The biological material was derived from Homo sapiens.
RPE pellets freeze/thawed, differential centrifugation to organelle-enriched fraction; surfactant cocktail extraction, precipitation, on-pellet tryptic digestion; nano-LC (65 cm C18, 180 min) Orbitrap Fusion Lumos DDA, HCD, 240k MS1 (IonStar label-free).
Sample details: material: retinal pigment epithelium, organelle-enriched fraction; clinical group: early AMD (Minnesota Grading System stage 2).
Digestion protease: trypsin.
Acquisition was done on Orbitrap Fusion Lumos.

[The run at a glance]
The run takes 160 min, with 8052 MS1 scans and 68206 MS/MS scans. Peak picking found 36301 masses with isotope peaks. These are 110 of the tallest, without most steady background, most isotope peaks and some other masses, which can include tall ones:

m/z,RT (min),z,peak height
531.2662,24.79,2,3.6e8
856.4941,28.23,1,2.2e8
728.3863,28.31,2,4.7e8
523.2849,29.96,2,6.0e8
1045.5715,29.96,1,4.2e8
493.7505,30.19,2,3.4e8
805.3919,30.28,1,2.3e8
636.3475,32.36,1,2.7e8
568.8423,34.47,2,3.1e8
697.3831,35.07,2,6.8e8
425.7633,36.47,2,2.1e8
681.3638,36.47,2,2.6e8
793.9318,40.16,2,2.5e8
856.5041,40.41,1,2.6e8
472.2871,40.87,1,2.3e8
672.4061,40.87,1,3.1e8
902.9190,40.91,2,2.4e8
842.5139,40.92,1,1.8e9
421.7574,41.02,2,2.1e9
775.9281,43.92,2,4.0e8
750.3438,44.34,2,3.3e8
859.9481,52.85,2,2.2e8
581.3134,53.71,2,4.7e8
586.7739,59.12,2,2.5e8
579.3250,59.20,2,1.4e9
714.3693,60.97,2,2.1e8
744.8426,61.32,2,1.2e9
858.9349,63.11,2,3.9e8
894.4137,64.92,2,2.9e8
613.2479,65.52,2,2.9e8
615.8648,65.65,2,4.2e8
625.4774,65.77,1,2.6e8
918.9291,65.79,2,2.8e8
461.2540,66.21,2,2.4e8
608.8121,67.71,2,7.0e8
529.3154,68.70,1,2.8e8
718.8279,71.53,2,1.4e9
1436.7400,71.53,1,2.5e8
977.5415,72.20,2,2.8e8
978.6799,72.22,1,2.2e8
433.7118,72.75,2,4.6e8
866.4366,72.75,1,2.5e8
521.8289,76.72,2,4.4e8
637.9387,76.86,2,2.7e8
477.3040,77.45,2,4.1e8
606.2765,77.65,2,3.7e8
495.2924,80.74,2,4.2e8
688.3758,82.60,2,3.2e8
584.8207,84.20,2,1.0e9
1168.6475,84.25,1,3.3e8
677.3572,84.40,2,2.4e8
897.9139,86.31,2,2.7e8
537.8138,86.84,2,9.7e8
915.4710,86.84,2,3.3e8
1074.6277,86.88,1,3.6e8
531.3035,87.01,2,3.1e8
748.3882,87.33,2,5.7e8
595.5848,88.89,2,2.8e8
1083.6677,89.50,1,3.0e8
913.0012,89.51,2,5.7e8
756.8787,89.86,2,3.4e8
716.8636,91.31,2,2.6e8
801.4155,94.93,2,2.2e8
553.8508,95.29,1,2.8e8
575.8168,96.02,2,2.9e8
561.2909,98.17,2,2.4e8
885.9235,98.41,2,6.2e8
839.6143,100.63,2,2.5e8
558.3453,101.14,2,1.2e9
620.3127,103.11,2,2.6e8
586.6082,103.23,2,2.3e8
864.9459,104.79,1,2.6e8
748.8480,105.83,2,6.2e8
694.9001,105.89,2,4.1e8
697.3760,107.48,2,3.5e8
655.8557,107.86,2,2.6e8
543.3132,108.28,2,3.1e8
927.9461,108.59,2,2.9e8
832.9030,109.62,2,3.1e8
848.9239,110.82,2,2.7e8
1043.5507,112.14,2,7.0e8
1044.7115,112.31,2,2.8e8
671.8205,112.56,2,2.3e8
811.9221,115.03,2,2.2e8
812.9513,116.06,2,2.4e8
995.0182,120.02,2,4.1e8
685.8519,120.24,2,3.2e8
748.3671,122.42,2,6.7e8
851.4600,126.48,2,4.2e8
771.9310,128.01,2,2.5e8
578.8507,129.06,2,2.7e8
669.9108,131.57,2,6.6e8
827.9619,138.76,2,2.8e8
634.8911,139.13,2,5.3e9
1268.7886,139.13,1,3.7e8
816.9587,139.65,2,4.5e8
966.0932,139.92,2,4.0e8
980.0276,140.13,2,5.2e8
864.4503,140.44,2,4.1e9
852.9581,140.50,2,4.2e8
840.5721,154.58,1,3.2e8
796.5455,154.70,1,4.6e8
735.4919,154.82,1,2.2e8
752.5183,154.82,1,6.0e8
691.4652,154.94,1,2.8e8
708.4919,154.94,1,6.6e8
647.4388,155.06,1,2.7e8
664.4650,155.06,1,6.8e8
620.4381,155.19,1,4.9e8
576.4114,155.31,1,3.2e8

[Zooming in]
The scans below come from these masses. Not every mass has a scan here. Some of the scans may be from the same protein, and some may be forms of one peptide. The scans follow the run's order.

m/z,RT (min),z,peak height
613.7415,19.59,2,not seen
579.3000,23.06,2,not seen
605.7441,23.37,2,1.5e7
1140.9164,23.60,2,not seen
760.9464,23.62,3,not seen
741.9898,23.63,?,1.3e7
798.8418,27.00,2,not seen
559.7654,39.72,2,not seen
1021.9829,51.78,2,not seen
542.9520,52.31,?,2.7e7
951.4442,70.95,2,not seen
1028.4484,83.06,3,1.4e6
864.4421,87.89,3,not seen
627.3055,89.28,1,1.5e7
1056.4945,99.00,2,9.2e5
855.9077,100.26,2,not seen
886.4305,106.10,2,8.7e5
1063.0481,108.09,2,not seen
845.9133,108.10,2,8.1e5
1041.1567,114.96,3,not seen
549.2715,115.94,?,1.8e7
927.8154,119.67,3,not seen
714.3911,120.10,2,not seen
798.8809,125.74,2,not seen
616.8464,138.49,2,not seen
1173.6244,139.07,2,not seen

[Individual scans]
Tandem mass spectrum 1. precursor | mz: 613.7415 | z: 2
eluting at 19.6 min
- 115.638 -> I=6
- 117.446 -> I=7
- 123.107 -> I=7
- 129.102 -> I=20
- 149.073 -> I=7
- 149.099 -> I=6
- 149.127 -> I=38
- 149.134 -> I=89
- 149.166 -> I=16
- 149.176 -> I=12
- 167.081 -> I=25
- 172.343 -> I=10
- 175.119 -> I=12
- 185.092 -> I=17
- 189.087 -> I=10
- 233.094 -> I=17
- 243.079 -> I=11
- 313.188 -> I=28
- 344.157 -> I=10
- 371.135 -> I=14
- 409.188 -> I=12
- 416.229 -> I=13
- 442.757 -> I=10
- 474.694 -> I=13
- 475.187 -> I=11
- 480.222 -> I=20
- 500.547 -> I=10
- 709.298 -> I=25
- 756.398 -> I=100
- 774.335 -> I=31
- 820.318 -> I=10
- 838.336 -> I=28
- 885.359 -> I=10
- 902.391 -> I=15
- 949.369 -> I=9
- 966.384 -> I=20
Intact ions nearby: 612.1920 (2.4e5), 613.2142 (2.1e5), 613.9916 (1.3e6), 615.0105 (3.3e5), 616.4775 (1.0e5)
Interpreted peaks:
175.119,y1 +R
409.188,y3 +SM(ox)
480.222,y4 +A
709.298,y6 +ND
838.336,y7 +E
966.384,y8 +Q
774.335,y7-CH4SO
820.318,y7-H2O
902.391,y8-CH4SO
949.369,y8-NH3
474.694,y8-H2O²⁺
475.187,y8-NH3²⁺
243.079,b2-H2O
371.135,b3-H2O
233.094,a2
Peptide matches:
* EMQENDASM(ox)R (prob. 99%)
From: Cytochrome b-c1 complex subunit 1, mitochondrial (UQCRC1, P31930)

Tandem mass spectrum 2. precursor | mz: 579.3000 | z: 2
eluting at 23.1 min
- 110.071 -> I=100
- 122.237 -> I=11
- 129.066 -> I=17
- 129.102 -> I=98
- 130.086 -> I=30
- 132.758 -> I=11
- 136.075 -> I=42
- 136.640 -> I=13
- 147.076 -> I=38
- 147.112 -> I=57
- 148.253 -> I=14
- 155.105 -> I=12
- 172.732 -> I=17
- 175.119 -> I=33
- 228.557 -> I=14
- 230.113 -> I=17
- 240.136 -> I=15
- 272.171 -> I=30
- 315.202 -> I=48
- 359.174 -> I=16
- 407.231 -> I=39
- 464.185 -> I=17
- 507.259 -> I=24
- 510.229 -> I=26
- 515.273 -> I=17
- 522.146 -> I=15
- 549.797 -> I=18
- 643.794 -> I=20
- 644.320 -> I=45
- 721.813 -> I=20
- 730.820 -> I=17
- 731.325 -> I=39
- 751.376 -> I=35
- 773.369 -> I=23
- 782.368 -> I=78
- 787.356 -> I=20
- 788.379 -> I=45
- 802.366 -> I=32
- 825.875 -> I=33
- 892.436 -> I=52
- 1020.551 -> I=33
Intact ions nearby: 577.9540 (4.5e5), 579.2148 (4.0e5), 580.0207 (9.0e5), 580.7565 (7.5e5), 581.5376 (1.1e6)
Interpreted peaks:
147.112,y1 +K
407.231,y3 +PY
892.436,y7
1020.551,y8 +K
510.229,b4
751.376,b6 +LQ
129.102,y1-H2O
130.086,y1-NH3
110.071,imm H
136.075,imm Y
Peptide matches:
* HKEDLQPYK (prob. 99%)
From: DnaJ homolog subfamily C member 13 (DNAJC13, O75165)

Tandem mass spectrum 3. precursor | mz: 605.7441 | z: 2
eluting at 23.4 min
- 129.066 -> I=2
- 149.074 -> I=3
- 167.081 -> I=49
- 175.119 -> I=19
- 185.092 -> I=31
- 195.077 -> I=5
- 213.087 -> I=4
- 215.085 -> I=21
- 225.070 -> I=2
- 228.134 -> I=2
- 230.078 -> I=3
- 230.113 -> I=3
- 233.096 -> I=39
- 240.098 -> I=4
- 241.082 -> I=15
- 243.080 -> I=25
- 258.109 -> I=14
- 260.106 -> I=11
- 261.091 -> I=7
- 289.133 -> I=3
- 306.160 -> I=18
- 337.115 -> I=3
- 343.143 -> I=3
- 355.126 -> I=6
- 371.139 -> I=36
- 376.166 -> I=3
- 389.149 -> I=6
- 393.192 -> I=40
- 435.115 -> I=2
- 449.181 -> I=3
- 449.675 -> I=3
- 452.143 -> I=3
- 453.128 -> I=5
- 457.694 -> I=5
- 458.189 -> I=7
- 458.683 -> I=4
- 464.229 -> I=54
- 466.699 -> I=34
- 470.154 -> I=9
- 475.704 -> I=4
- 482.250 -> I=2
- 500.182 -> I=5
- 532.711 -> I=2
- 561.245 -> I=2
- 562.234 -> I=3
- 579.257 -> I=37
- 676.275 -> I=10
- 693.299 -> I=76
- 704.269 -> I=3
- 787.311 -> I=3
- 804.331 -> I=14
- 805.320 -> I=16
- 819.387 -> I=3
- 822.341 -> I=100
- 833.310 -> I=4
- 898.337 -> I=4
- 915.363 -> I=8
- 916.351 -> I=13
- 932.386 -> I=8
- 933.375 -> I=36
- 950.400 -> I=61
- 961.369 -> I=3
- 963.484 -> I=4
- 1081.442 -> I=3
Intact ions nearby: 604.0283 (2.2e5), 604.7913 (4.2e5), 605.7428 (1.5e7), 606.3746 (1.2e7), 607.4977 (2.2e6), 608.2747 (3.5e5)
Relative to scan 1, this peptide measures about 15.99 Da lighter. Recurring here: scan 1's y1. Moved by the same mass: that scan's y3 to 393.192, y4 to 464.229, y6 to 693.299, y7 to 822.341, y8 to 950.400.
Interpreted peaks:
175.119,y1 +R
306.160,y2 +M
393.192,y3 +S
464.229,y4 +A
579.257,y5 +D
693.299,y6 +N
822.341,y7 +E
950.400,y8 +Q
475.704,y8²⁺
1081.442,y9 +M
261.091,b2 +EM
389.149,b3 +Q
289.133,y2-NH3
376.166,y3-NH3
561.245,y5-H2O
562.234,y5-NH3
676.275,y6-NH3
804.331,y7-H2O
805.320,y7-NH3
932.386,y8-H2O
933.375,y8-NH3
466.699,y8-H2O²⁺
532.711,y9-NH3²⁺
243.080,b2-H2O
371.139,b3-H2O
500.182,b4-H2O
233.096,a2
230.078,int. ND
230.113,int. QE-CO
240.098,int. QE-H2O
258.109,int. QE
260.106,int. MQ
Peptide matches:
* EMQENDASMR (prob. 99%)
From: Cytochrome b-c1 complex subunit 1, mitochondrial (UQCRC1, P31930)

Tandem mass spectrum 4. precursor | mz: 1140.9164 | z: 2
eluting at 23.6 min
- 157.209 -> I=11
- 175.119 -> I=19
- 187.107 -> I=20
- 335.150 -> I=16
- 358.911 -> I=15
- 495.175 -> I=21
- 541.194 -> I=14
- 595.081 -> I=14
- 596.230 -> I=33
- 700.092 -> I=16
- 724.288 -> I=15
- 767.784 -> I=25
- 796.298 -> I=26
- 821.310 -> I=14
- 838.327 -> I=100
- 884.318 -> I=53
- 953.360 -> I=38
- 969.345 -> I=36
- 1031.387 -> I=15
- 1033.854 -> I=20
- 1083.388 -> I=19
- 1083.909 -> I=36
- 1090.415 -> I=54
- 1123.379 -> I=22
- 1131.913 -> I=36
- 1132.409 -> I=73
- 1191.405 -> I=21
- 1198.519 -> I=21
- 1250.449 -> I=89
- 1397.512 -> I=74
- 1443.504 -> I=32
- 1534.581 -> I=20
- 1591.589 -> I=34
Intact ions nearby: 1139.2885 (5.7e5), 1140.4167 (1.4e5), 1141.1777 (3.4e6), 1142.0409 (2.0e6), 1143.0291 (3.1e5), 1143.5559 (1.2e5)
Interpreted peaks:
175.119,y1 +R
335.150,y2 +C(cam)
495.175,y3 +C(cam)
596.230,y4 +T
724.288,y5 +Q
838.327,y6 +N
953.360,y7 +D
1090.415,y8 +H
1250.449,y9 +C(cam)
1397.512,y10 +F
1534.581,y11 +H
767.784,y11²⁺
1591.589,y12 +G
796.298,y12²⁺
969.345,y15²⁺ +C(cam)GE
1033.854,y16²⁺ +E
1083.388,y17²⁺ +V
884.318,b8
1031.387,b9 +F
1191.405,b10 +C(cam)
1443.504,b12 +HD
821.310,y6-NH3
187.107,a2
1131.913,parent-H2O²⁺
1132.409,parent-NH3²⁺
Peptide matches:
* DVEC(cam)GEGHFC(cam)HDNQTC(cam)C(cam)R (prob. 99%)
From: Progranulin (GRN, P28799)

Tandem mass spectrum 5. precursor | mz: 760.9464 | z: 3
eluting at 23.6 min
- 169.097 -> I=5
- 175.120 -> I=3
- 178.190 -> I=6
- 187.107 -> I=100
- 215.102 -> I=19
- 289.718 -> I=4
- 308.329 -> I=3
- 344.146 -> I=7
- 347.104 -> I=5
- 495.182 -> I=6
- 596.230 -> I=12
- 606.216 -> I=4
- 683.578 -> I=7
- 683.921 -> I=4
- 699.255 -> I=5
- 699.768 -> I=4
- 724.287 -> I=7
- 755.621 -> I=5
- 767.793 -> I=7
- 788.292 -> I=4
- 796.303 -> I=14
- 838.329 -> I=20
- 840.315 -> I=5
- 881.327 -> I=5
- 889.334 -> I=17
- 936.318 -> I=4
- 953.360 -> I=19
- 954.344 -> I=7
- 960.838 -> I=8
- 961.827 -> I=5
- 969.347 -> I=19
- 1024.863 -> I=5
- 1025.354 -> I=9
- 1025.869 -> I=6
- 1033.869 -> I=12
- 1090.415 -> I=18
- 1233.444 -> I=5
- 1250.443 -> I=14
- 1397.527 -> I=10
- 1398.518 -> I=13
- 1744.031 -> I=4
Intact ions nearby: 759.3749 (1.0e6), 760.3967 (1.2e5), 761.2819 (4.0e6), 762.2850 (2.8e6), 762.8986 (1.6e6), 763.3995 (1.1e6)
The same neutral mass as scan 4, at another charge and at about the same time. The peaks in common include scan 4's y7, y8, y9, y10, y11²⁺, y12²⁺, y15²⁺ and y16²⁺.
Interpreted peaks:
175.120,y1 +R
495.182,y3 +C(cam)C(cam)
596.230,y4 +T
724.287,y5 +Q
838.329,y6 +N
953.360,y7 +D
1090.415,y8 +H
1250.443,y9 +C(cam)
1397.527,y10 +F
699.255,y10²⁺
767.793,y11²⁺ +H
796.303,y12²⁺ +G
889.334,y14²⁺ +GE
969.347,y15²⁺ +C(cam)
1033.869,y16²⁺ +E
215.102,b2 +DV
344.146,b3 +E
936.318,y7-NH3
960.838,y15-NH3²⁺
1024.863,y16-H2O²⁺
1025.354,y16-NH3²⁺
187.107,a2
347.104,int. EC(cam)G
Peptide matches:
* DVEC(cam)GEGHFC(cam)HDNQTC(cam)C(cam)R (prob. 99%)
From: Progranulin (GRN, P28799)

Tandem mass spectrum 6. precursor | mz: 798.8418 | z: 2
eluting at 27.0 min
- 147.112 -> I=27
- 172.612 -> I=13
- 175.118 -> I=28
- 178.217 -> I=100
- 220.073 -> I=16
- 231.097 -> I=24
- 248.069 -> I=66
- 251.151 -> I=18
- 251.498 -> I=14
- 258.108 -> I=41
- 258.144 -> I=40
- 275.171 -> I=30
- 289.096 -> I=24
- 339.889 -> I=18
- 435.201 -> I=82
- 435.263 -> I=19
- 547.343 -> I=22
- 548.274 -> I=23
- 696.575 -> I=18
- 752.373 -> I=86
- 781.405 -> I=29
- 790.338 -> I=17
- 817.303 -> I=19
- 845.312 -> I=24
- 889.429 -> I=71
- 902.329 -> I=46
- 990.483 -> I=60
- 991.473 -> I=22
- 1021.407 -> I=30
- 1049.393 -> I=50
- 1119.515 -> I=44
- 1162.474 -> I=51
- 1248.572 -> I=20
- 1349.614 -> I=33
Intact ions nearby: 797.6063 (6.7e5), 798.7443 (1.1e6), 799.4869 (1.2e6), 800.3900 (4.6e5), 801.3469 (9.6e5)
Interpreted peaks:
147.112,y1 +K
275.171,y2 +Q
435.201,y3 +C(cam)
752.373,y6 +GFI
889.429,y7 +H
990.483,y8 +T
1119.515,y9 +E
1248.572,y10 +E
1349.614,y11 +T
248.069,b2 +SC(cam)
845.312,b7
902.329,b8 +G
1049.393,b9 +F
1162.474,b10 +I
258.144,y2-NH3
220.073,a2
1021.407,a9
790.338,parent-NH3²⁺
231.097,int. TE
289.096,int. C(cam)Q
Peptide matches:
* SC(cam)TEETHGFIC(cam)QK (prob. 99%)
From: C-type mannose receptor 2 (MRC2, Q9UBG0)

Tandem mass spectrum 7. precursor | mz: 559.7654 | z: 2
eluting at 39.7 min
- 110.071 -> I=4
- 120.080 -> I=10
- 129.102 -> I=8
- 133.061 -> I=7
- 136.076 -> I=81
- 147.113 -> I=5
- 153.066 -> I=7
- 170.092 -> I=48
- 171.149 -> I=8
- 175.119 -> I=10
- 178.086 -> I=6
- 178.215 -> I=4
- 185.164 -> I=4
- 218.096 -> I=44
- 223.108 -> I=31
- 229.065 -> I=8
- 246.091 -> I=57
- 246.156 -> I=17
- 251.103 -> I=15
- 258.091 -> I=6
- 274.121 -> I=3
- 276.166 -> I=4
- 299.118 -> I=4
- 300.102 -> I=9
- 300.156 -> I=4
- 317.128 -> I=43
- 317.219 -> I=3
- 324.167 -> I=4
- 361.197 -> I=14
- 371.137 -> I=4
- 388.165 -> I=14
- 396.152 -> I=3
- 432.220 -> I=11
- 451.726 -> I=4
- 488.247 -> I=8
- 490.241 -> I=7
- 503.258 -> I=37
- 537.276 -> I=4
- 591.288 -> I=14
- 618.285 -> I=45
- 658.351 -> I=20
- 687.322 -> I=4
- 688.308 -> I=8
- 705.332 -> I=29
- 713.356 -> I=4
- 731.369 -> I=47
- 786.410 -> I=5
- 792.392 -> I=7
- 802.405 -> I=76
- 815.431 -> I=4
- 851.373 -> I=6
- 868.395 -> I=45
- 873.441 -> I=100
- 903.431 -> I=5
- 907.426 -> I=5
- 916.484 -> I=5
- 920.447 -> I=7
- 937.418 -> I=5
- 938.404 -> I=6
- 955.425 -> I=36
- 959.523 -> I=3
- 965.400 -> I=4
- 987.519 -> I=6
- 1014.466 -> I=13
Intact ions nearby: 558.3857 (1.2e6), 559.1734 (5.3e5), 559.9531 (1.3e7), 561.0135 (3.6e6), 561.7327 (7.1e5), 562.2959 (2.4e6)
Interpreted peaks:
246.156,y2 +RA
432.220,y4 +AD
503.258,y5 +A
618.285,y6 +D
731.369,y7 +L
802.405,y8 +A
873.441,y9 +A
246.091,b2 +NM
317.128,b3 +A
388.165,b4 +A
713.356,y7-H2O
229.065,b2-NH3
299.118,b3-H2O
300.102,b3-NH3
371.137,b4-NH3
218.096,a2
274.121,int. MAA
300.156,int. ALD
Peptide matches:
* NMAALDAADRA (prob. 99%)
From: CDP-diacylglycerol--inositol 3-phosphatidyltransferase (CDIPT, O14735)

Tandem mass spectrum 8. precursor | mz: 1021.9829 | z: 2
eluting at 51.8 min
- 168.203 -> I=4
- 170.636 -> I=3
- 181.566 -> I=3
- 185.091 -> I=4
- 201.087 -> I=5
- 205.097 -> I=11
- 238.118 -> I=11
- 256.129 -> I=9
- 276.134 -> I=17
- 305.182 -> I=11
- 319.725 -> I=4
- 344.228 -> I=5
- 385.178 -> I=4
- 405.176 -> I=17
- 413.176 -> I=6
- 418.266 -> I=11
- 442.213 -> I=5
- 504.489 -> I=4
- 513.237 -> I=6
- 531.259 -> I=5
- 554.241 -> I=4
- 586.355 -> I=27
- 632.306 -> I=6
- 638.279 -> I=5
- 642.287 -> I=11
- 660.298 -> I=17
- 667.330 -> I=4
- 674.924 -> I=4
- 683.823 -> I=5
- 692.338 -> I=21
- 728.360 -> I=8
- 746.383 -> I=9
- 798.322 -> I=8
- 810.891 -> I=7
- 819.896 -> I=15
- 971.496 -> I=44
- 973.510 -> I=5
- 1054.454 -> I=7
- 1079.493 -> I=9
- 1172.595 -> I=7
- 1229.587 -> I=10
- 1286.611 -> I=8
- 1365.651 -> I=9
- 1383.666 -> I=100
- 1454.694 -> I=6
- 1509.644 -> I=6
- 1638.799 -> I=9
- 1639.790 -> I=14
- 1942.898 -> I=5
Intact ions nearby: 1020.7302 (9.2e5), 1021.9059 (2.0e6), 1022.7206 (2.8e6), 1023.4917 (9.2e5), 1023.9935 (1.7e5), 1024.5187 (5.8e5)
Interpreted peaks:
305.182,y3 +GTK
418.266,y4 +L
586.355,y6 +PA
746.383,y7 +C(cam)
971.496,y10 +PGA
1229.587,y14
1286.611,y15 +G
1383.666,y16 +P
692.338,y16²⁺
1454.694,y17 +A
1638.799,y19 +PS
819.896,y19²⁺
205.097,b2 +FG
276.134,b3 +A
405.176,b4 +E
660.298,b7 +PSA
1365.651,y16-H2O
683.823,y16-NH3²⁺
810.891,y19-H2O²⁺
642.287,b7-H2O
1054.454,b13-H2O
632.306,a7
185.091,int. PS
201.087,int. AE
238.118,int. PSA-H2O
256.129,int. PSA
413.176,int. PGGGGS
442.213,int. C(cam)PAL
554.241,int. PGAC(cam)PA
1639.790,y19 isotope
Peptide matches:
* FGAEPSAPGGGGSPGAC(cam)PALGTK (prob. 99%)
From: Reticulon-3 (RTN3, O95197)

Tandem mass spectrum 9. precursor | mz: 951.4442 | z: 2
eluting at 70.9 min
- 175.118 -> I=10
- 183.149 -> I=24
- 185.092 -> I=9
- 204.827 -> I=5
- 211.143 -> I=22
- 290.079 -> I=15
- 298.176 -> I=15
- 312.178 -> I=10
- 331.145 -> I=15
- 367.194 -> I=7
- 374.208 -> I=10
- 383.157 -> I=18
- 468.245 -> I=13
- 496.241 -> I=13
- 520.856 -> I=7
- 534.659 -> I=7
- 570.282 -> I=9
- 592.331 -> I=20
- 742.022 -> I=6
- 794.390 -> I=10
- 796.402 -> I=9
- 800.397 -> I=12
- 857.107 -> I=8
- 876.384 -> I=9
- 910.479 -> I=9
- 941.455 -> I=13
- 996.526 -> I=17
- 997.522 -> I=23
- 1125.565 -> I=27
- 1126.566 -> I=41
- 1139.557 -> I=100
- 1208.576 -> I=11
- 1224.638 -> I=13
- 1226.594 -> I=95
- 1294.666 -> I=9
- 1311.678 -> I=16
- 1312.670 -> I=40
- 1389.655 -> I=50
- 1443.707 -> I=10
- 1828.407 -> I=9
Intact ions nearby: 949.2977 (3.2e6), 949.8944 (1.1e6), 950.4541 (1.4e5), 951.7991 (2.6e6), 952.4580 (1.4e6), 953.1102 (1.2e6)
Interpreted peaks:
175.118,y1 +R
312.178,y2 +H
796.402,y6
996.526,y8 +SL
1125.565,y9 +E
1224.638,y10 +V
1311.678,y11 +S
331.145,b3 +GLC(cam)
Peptide matches:
* GLC(cam)EMSVESLNLQEHR (prob. 99%)
From: CD180 antigen (CD180, Q99467)

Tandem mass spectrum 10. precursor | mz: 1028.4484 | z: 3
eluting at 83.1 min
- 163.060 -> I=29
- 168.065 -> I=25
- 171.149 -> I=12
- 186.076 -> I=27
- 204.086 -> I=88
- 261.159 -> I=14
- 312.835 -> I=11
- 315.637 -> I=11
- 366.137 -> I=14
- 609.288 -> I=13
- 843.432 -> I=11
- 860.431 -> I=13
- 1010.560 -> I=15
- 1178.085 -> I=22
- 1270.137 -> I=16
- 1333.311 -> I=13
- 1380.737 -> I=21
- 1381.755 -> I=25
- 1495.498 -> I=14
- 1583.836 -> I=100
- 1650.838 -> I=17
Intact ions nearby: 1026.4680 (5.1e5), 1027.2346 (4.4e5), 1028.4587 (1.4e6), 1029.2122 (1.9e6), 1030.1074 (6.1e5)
Interpreted peaks: -
Peptide matches: unassigned

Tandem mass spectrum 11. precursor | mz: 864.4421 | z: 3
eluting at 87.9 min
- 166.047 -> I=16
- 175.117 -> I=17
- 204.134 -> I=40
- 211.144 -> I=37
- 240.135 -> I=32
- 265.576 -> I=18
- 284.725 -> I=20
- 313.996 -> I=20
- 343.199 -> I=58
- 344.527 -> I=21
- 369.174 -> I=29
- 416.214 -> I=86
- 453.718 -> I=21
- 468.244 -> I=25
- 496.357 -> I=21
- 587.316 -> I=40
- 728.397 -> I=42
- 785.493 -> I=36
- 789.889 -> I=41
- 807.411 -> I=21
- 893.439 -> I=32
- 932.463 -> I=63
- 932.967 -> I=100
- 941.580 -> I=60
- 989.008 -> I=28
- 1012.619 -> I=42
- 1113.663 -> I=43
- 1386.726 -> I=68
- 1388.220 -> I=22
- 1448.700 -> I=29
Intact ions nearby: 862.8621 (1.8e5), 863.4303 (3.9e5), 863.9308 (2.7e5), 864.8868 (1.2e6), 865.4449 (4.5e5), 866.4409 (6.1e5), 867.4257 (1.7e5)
Interpreted peaks:
204.134,y2 +GK
416.214,y4 +PD
932.463,y18²⁺
989.008,y19²⁺ +L
240.135,b2 +(pyro)-QK
369.174,b3 +E
468.244,b4 +V
728.397,b6 +FL
343.199,int. VKD
932.967,y18²⁺ isotope
Peptide matches:
* (pyro)-QKEVFLPSTPGLGMHVEVKDPDGK (prob. 90%)
From: Transmembrane emp24 domain-containing protein 4 (TMED4, Q7Z7H5)

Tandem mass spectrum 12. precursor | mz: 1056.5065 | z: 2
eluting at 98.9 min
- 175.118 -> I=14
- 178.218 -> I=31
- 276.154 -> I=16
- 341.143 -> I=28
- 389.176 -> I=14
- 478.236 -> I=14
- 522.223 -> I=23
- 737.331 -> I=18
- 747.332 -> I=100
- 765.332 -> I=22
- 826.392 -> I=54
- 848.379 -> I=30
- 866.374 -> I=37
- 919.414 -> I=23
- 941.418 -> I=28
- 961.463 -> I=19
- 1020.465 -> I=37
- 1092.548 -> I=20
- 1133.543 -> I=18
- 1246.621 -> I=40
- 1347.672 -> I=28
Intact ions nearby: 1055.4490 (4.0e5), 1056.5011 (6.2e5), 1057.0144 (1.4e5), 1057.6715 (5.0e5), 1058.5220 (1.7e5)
Interpreted peaks:
276.154,y2 +EK
522.223,y4 +DM
747.332,y6 +PQ
848.379,y7 +T
919.414,y8 +A
1020.465,y9 +T
1133.543,y10 +L
1246.621,y11 +L
1347.672,y12 +T
765.332,b7
866.374,b8 +T
1092.548,b10 +LL
961.463,b9-H2O
737.331,a7
341.143,int. PQD
Peptide matches:
* (pyro)-QWVSSGHTLLTATPQDMEK (prob. 99%)
From: Liprin-beta-2 (PPFIBP2, Q8ND30)

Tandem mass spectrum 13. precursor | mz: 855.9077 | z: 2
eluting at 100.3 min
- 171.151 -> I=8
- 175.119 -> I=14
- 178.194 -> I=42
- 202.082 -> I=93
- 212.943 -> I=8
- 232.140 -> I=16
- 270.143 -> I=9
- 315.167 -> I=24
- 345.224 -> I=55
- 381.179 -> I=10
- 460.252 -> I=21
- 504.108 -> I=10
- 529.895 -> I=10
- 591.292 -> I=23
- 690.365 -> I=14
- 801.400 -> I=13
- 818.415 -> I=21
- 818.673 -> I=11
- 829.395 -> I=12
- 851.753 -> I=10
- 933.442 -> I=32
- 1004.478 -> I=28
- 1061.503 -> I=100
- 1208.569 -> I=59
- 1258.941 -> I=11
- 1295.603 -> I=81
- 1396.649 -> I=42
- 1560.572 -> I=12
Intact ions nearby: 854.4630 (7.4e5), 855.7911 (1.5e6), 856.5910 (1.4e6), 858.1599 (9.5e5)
Interpreted peaks:
175.119,y1 +R
232.140,y2 +G
345.224,y3 +L
460.252,y4 +D
591.292,y5 +M
690.365,y6 +V
818.415,y7 +Q
933.442,y8 +D
1004.478,y9 +A
1061.503,y10 +G
1208.569,y11 +F
1295.603,y12 +S
1396.649,y13 +T
202.082,b2 +SN
315.167,b3 +L
801.400,y7-NH3
Peptide matches:
* SNLTSFGADQVMDLGR (prob. 99%)
From: Solute carrier family 15 member 3 (SLC15A3, Q8IY34)

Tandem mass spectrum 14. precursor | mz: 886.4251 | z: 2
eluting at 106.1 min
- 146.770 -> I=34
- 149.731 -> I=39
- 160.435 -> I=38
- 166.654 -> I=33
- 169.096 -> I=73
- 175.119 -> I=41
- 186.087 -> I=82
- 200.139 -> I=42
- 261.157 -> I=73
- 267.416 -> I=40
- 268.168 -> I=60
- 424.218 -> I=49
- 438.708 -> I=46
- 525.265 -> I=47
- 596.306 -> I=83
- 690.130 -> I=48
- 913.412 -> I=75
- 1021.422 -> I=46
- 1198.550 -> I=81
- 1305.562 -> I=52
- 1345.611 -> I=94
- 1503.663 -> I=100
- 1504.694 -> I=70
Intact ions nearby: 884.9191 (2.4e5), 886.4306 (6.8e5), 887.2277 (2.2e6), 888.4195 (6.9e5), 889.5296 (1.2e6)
Interpreted peaks:
261.157,y2 +NK
424.218,y3 +Y
525.265,y4 +T
596.306,y5 +A
913.412,y7 +WM
1198.550,y10 +GEV
1345.611,y11 +F
186.087,int. GAG
Peptide matches:
* LGAGQFGEVWMATYNK (prob. 90%)
From: Tyrosine-protein kinase HCK (HCK, P08631)

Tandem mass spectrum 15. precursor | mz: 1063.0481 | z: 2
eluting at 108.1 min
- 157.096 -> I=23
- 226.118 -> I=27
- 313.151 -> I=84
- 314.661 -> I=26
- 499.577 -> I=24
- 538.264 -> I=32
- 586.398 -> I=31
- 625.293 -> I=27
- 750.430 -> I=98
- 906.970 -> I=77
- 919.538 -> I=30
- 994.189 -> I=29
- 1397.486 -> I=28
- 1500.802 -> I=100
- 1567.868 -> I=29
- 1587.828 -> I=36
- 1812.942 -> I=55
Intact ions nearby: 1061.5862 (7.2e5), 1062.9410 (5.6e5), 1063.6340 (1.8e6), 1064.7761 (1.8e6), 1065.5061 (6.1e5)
Interpreted peaks:
586.398,y5
1500.802,y13
1587.828,y14 +S
1812.942,y17 +PGA
906.970,y17²⁺
313.151,b3 +SPQ
538.264,b6 +PGA
625.293,b7 +S
157.096,a2
226.118,int. PQ
Peptide matches:
* SPQPGASPQEDIANFQVLVK (prob. 60%)
* none of these (prob. 40%)
From: Solute carrier family 15 member 3 (SLC15A3, Q8IY34), if the peptide is right

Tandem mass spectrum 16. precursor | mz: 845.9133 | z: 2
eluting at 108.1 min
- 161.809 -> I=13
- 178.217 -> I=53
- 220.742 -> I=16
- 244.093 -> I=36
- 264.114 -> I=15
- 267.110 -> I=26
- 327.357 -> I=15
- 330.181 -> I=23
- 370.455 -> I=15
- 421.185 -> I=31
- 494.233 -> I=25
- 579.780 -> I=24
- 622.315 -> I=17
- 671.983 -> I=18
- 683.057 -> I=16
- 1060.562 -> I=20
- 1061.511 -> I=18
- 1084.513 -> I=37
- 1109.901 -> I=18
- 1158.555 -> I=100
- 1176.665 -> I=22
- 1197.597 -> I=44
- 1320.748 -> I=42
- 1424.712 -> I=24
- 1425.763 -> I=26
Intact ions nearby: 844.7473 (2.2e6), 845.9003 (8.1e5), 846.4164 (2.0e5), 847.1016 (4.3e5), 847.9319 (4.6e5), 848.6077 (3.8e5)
Interpreted peaks:
1084.513,y10
1424.712,y13 +NIL
267.110,b2 +HE
494.233,b4 +NI
1197.597,b11
Peptide matches:
* HENILGFIASDMTSR (prob. 90%)
From: Activin receptor type-1 (ACVR1, Q04771)

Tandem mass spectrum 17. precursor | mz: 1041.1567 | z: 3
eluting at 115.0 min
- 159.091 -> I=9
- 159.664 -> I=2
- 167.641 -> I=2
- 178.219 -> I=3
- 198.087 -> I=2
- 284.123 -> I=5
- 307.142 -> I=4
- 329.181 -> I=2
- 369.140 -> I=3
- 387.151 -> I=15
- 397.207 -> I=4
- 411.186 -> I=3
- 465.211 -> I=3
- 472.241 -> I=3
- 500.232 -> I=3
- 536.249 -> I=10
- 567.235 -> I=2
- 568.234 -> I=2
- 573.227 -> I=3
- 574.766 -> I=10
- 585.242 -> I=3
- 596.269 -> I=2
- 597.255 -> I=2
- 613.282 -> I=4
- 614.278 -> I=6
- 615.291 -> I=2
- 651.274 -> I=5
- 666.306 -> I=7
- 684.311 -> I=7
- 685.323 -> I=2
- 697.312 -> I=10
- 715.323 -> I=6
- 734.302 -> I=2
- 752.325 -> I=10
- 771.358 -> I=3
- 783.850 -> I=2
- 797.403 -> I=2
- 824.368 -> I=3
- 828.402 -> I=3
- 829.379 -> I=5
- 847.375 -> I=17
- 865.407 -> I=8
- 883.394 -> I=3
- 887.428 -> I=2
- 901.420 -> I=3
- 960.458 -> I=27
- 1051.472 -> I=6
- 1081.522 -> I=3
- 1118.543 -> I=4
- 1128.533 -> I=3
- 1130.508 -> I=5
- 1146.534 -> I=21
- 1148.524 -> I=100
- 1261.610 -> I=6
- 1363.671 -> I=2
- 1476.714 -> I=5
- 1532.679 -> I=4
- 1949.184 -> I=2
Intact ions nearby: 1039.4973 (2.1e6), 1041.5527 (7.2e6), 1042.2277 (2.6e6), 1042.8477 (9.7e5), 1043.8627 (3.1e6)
Interpreted peaks:
307.142,y2 +C(cam)K
465.211,y4 +SA
536.249,y5 +A
651.274,y6 +D
752.325,y7 +T
865.407,y8 +L
1051.472,y10 +GE
1148.524,y11 +P
574.766,y11²⁺
1261.610,y12 +I
1476.714,y14 +NT
411.186,b3 +IC(cam)H
585.242,b5 +SS
684.311,b6 +V
847.375,b7 +Y
960.458,b8 +I
1146.534,b9 +W
1532.679,b13
1130.508,y11-H2O
887.428,y17-H2O²⁺
567.235,b5-H2O
284.123,b5-H2O²⁺
666.306,b6-H2O
1128.533,b9-H2O
1118.543,a9
329.181,int. INT
387.151,int. PSSD
397.207,int. IPGE
500.232,int. PSSDI
613.282,int. PGELTD
614.278,int. PSSDIN
159.091,imm W
Peptide matches:
* IC(cam)HSSVYIWPSSDINTIPGELTDASAC(cam)K (prob. 99%)
From: Ufm1-specific protease 2 (UFSP2, Q9NUQ7)

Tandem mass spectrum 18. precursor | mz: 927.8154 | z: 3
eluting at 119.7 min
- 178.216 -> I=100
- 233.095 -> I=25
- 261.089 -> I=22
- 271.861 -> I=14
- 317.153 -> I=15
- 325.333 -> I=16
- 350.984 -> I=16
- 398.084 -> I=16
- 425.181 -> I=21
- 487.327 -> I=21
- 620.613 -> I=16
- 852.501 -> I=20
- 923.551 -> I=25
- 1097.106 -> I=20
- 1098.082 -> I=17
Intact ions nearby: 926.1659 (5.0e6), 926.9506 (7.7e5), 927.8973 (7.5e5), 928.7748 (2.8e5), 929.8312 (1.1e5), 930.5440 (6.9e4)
Interpreted peaks:
487.327,y4
852.501,y7 +HLD
923.551,y8 +A
1097.106,y19²⁺
261.089,b2 +EM
233.095,a2
Peptide matches:
* EMVTQAQQEITVQQLMAHLDAIRK (prob. 60%)
* none of these (prob. 40%)
From: Coiled-coil domain-containing protein 90B, mitochondrial (CCDC90B, Q9GZT6), if the peptide is right

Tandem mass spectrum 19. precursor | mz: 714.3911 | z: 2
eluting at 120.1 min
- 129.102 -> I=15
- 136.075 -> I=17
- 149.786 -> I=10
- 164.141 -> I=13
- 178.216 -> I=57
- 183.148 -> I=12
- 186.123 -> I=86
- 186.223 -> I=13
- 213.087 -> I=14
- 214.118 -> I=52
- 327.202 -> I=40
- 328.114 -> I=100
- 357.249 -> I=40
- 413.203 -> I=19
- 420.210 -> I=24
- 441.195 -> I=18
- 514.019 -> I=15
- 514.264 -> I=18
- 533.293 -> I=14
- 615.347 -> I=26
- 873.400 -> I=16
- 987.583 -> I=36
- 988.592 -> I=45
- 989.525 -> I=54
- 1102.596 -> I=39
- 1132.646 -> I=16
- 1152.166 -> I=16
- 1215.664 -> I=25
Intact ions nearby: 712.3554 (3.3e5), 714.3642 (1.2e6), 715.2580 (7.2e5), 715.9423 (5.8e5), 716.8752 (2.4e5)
Interpreted peaks:
357.249,y3 +PLK
987.583,y9
213.087,b2 +PD
328.114,b3 +D
441.195,b4 +L
873.400,b8
129.102,y1-H2O
413.203,a4
Peptide matches:
* PDDLPFSTVVPLK (prob. 90%)
From: Beta-2-glycoprotein 1 (APOH, P02749)

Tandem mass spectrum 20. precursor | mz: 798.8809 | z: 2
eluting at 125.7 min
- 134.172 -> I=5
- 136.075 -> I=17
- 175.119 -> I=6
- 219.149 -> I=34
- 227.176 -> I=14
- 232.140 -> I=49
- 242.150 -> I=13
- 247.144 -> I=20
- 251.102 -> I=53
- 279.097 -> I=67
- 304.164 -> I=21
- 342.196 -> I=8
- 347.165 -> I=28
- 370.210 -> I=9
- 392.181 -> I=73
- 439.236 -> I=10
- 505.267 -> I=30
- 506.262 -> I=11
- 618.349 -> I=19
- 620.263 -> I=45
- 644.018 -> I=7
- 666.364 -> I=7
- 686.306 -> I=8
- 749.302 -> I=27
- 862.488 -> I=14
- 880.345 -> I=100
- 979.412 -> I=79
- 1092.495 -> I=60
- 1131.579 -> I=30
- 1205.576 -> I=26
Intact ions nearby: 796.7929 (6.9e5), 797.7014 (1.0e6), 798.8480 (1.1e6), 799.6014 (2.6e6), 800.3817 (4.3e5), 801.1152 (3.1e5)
Interpreted peaks:
175.119,y1 +R
232.140,y2 +G
347.165,y3 +D
620.263,y6 +GTD
749.302,y7 +E
880.345,y8 +M
979.412,y9 +V
1092.495,y10 +L
1205.576,y11 +L
279.097,b2 +DY
392.181,b3 +L
505.267,b4 +L
618.349,b5 +L
251.102,a2
227.176,int. LL
136.075,imm Y
Peptide matches:
* DYLLLVMEGTDDGR (prob. 99%)
From: Adipocyte plasma membrane-associated protein (APMAP, Q9HDC9)

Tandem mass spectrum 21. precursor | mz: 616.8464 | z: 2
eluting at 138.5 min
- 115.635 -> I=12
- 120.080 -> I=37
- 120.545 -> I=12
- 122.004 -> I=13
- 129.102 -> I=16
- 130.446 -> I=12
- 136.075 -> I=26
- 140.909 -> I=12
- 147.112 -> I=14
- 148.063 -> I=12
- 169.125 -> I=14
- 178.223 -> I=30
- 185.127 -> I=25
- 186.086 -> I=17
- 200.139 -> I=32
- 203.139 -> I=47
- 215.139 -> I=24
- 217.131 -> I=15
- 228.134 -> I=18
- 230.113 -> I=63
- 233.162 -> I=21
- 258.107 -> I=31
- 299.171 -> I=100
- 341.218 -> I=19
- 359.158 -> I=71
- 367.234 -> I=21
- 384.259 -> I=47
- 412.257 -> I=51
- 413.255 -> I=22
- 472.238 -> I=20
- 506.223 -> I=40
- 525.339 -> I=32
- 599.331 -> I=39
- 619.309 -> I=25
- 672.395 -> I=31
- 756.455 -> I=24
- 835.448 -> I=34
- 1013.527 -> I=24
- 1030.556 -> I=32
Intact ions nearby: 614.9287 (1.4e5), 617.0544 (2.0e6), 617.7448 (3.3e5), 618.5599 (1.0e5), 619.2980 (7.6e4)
Interpreted peaks:
203.139,y2 +LA
185.127,b2 +LA
299.171,b3 +N
412.257,b4 +I
525.339,b5 +L
1030.556,b9
1013.527,b9-NH3
384.259,a4
341.218,int. NIL
359.158,int. TQE
472.238,int. TQEL
506.223,int. FTQE
120.080,imm F
Peptide matches:
* LANILFTQELA (prob. 99%)
From: Retinol dehydrogenase 11 (RDH11, Q8TC12)

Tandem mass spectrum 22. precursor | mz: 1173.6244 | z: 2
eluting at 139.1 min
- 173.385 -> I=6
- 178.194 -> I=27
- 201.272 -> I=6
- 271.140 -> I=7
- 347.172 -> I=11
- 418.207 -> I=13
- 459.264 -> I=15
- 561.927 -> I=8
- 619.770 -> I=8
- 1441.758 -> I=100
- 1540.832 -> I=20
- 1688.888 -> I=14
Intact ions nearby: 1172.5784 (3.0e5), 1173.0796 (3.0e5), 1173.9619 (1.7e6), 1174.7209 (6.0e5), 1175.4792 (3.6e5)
Interpreted peaks:
459.264,y4
1441.758,y13
1540.832,y14 +V
347.172,b3 +FAQ
418.207,b4 +A
271.140,int. AQA
Peptide matches:
* FAQALQFVPETQVSLLDNGLR (prob. 90%)
From: Cytochrome b-c1 complex subunit 1, mitochondrial (UQCRC1, P31930)

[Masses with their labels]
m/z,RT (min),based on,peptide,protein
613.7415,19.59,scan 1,EMQENDASM(ox)R,UQCRC1
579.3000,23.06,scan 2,HKEDLQPYK,DNAJC13
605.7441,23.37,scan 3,EMQENDASMR,UQCRC1
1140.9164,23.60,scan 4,DVEC(cam)GEGHFC(cam)HDNQTC(cam)C(cam)R,GRN
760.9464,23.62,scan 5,DVEC(cam)GEGHFC(cam)HDNQTC(cam)C(cam)R,GRN
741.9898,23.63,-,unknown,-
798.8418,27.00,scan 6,SC(cam)TEETHGFIC(cam)QK,MRC2
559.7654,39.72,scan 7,NMAALDAADRA,CDIPT
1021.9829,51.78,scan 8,FGAEPSAPGGGGSPGAC(cam)PALGTK,RTN3
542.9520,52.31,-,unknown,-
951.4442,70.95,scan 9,GLC(cam)EMSVESLNLQEHR,CD180
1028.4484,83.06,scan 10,unknown,-
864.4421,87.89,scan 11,(pyro)-QKEVFLPSTPGLGMHVEVKDPDGK,TMED4
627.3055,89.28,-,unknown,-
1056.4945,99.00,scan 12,(pyro)-QWVSSGHTLLTATPQDMEK,PPFIBP2
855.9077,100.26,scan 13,SNLTSFGADQVMDLGR,SLC15A3
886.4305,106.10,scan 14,LGAGQFGEVWMATYNK,HCK
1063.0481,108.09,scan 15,SPQPGASPQEDIANFQVLVK (uncertain),"SLC15A3, if the peptide is right"
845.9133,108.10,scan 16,HENILGFIASDMTSR,ACVR1
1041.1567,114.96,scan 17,IC(cam)HSSVYIWPSSDINTIPGELTDASAC(cam)K,UFSP2
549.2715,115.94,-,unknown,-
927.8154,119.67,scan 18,EMVTQAQQEITVQQLMAHLDAIRK (uncertain),"CCDC90B, if the peptide is right"
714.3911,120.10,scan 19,PDDLPFSTVVPLK,APOH
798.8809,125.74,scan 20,DYLLLVMEGTDDGR,APMAP
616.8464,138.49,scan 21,LANILFTQELA,RDH11
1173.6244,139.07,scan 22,FAQALQFVPETQVSLLDNGLR,UQCRC1

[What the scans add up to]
- Scans 1, 3 and 22: 2 peptides of Cytochrome b-c1 complex subunit 1, mitochondrial (UQCRC1, P31930). These scans cover residues 38-58 and 171-180 of its 480 residues.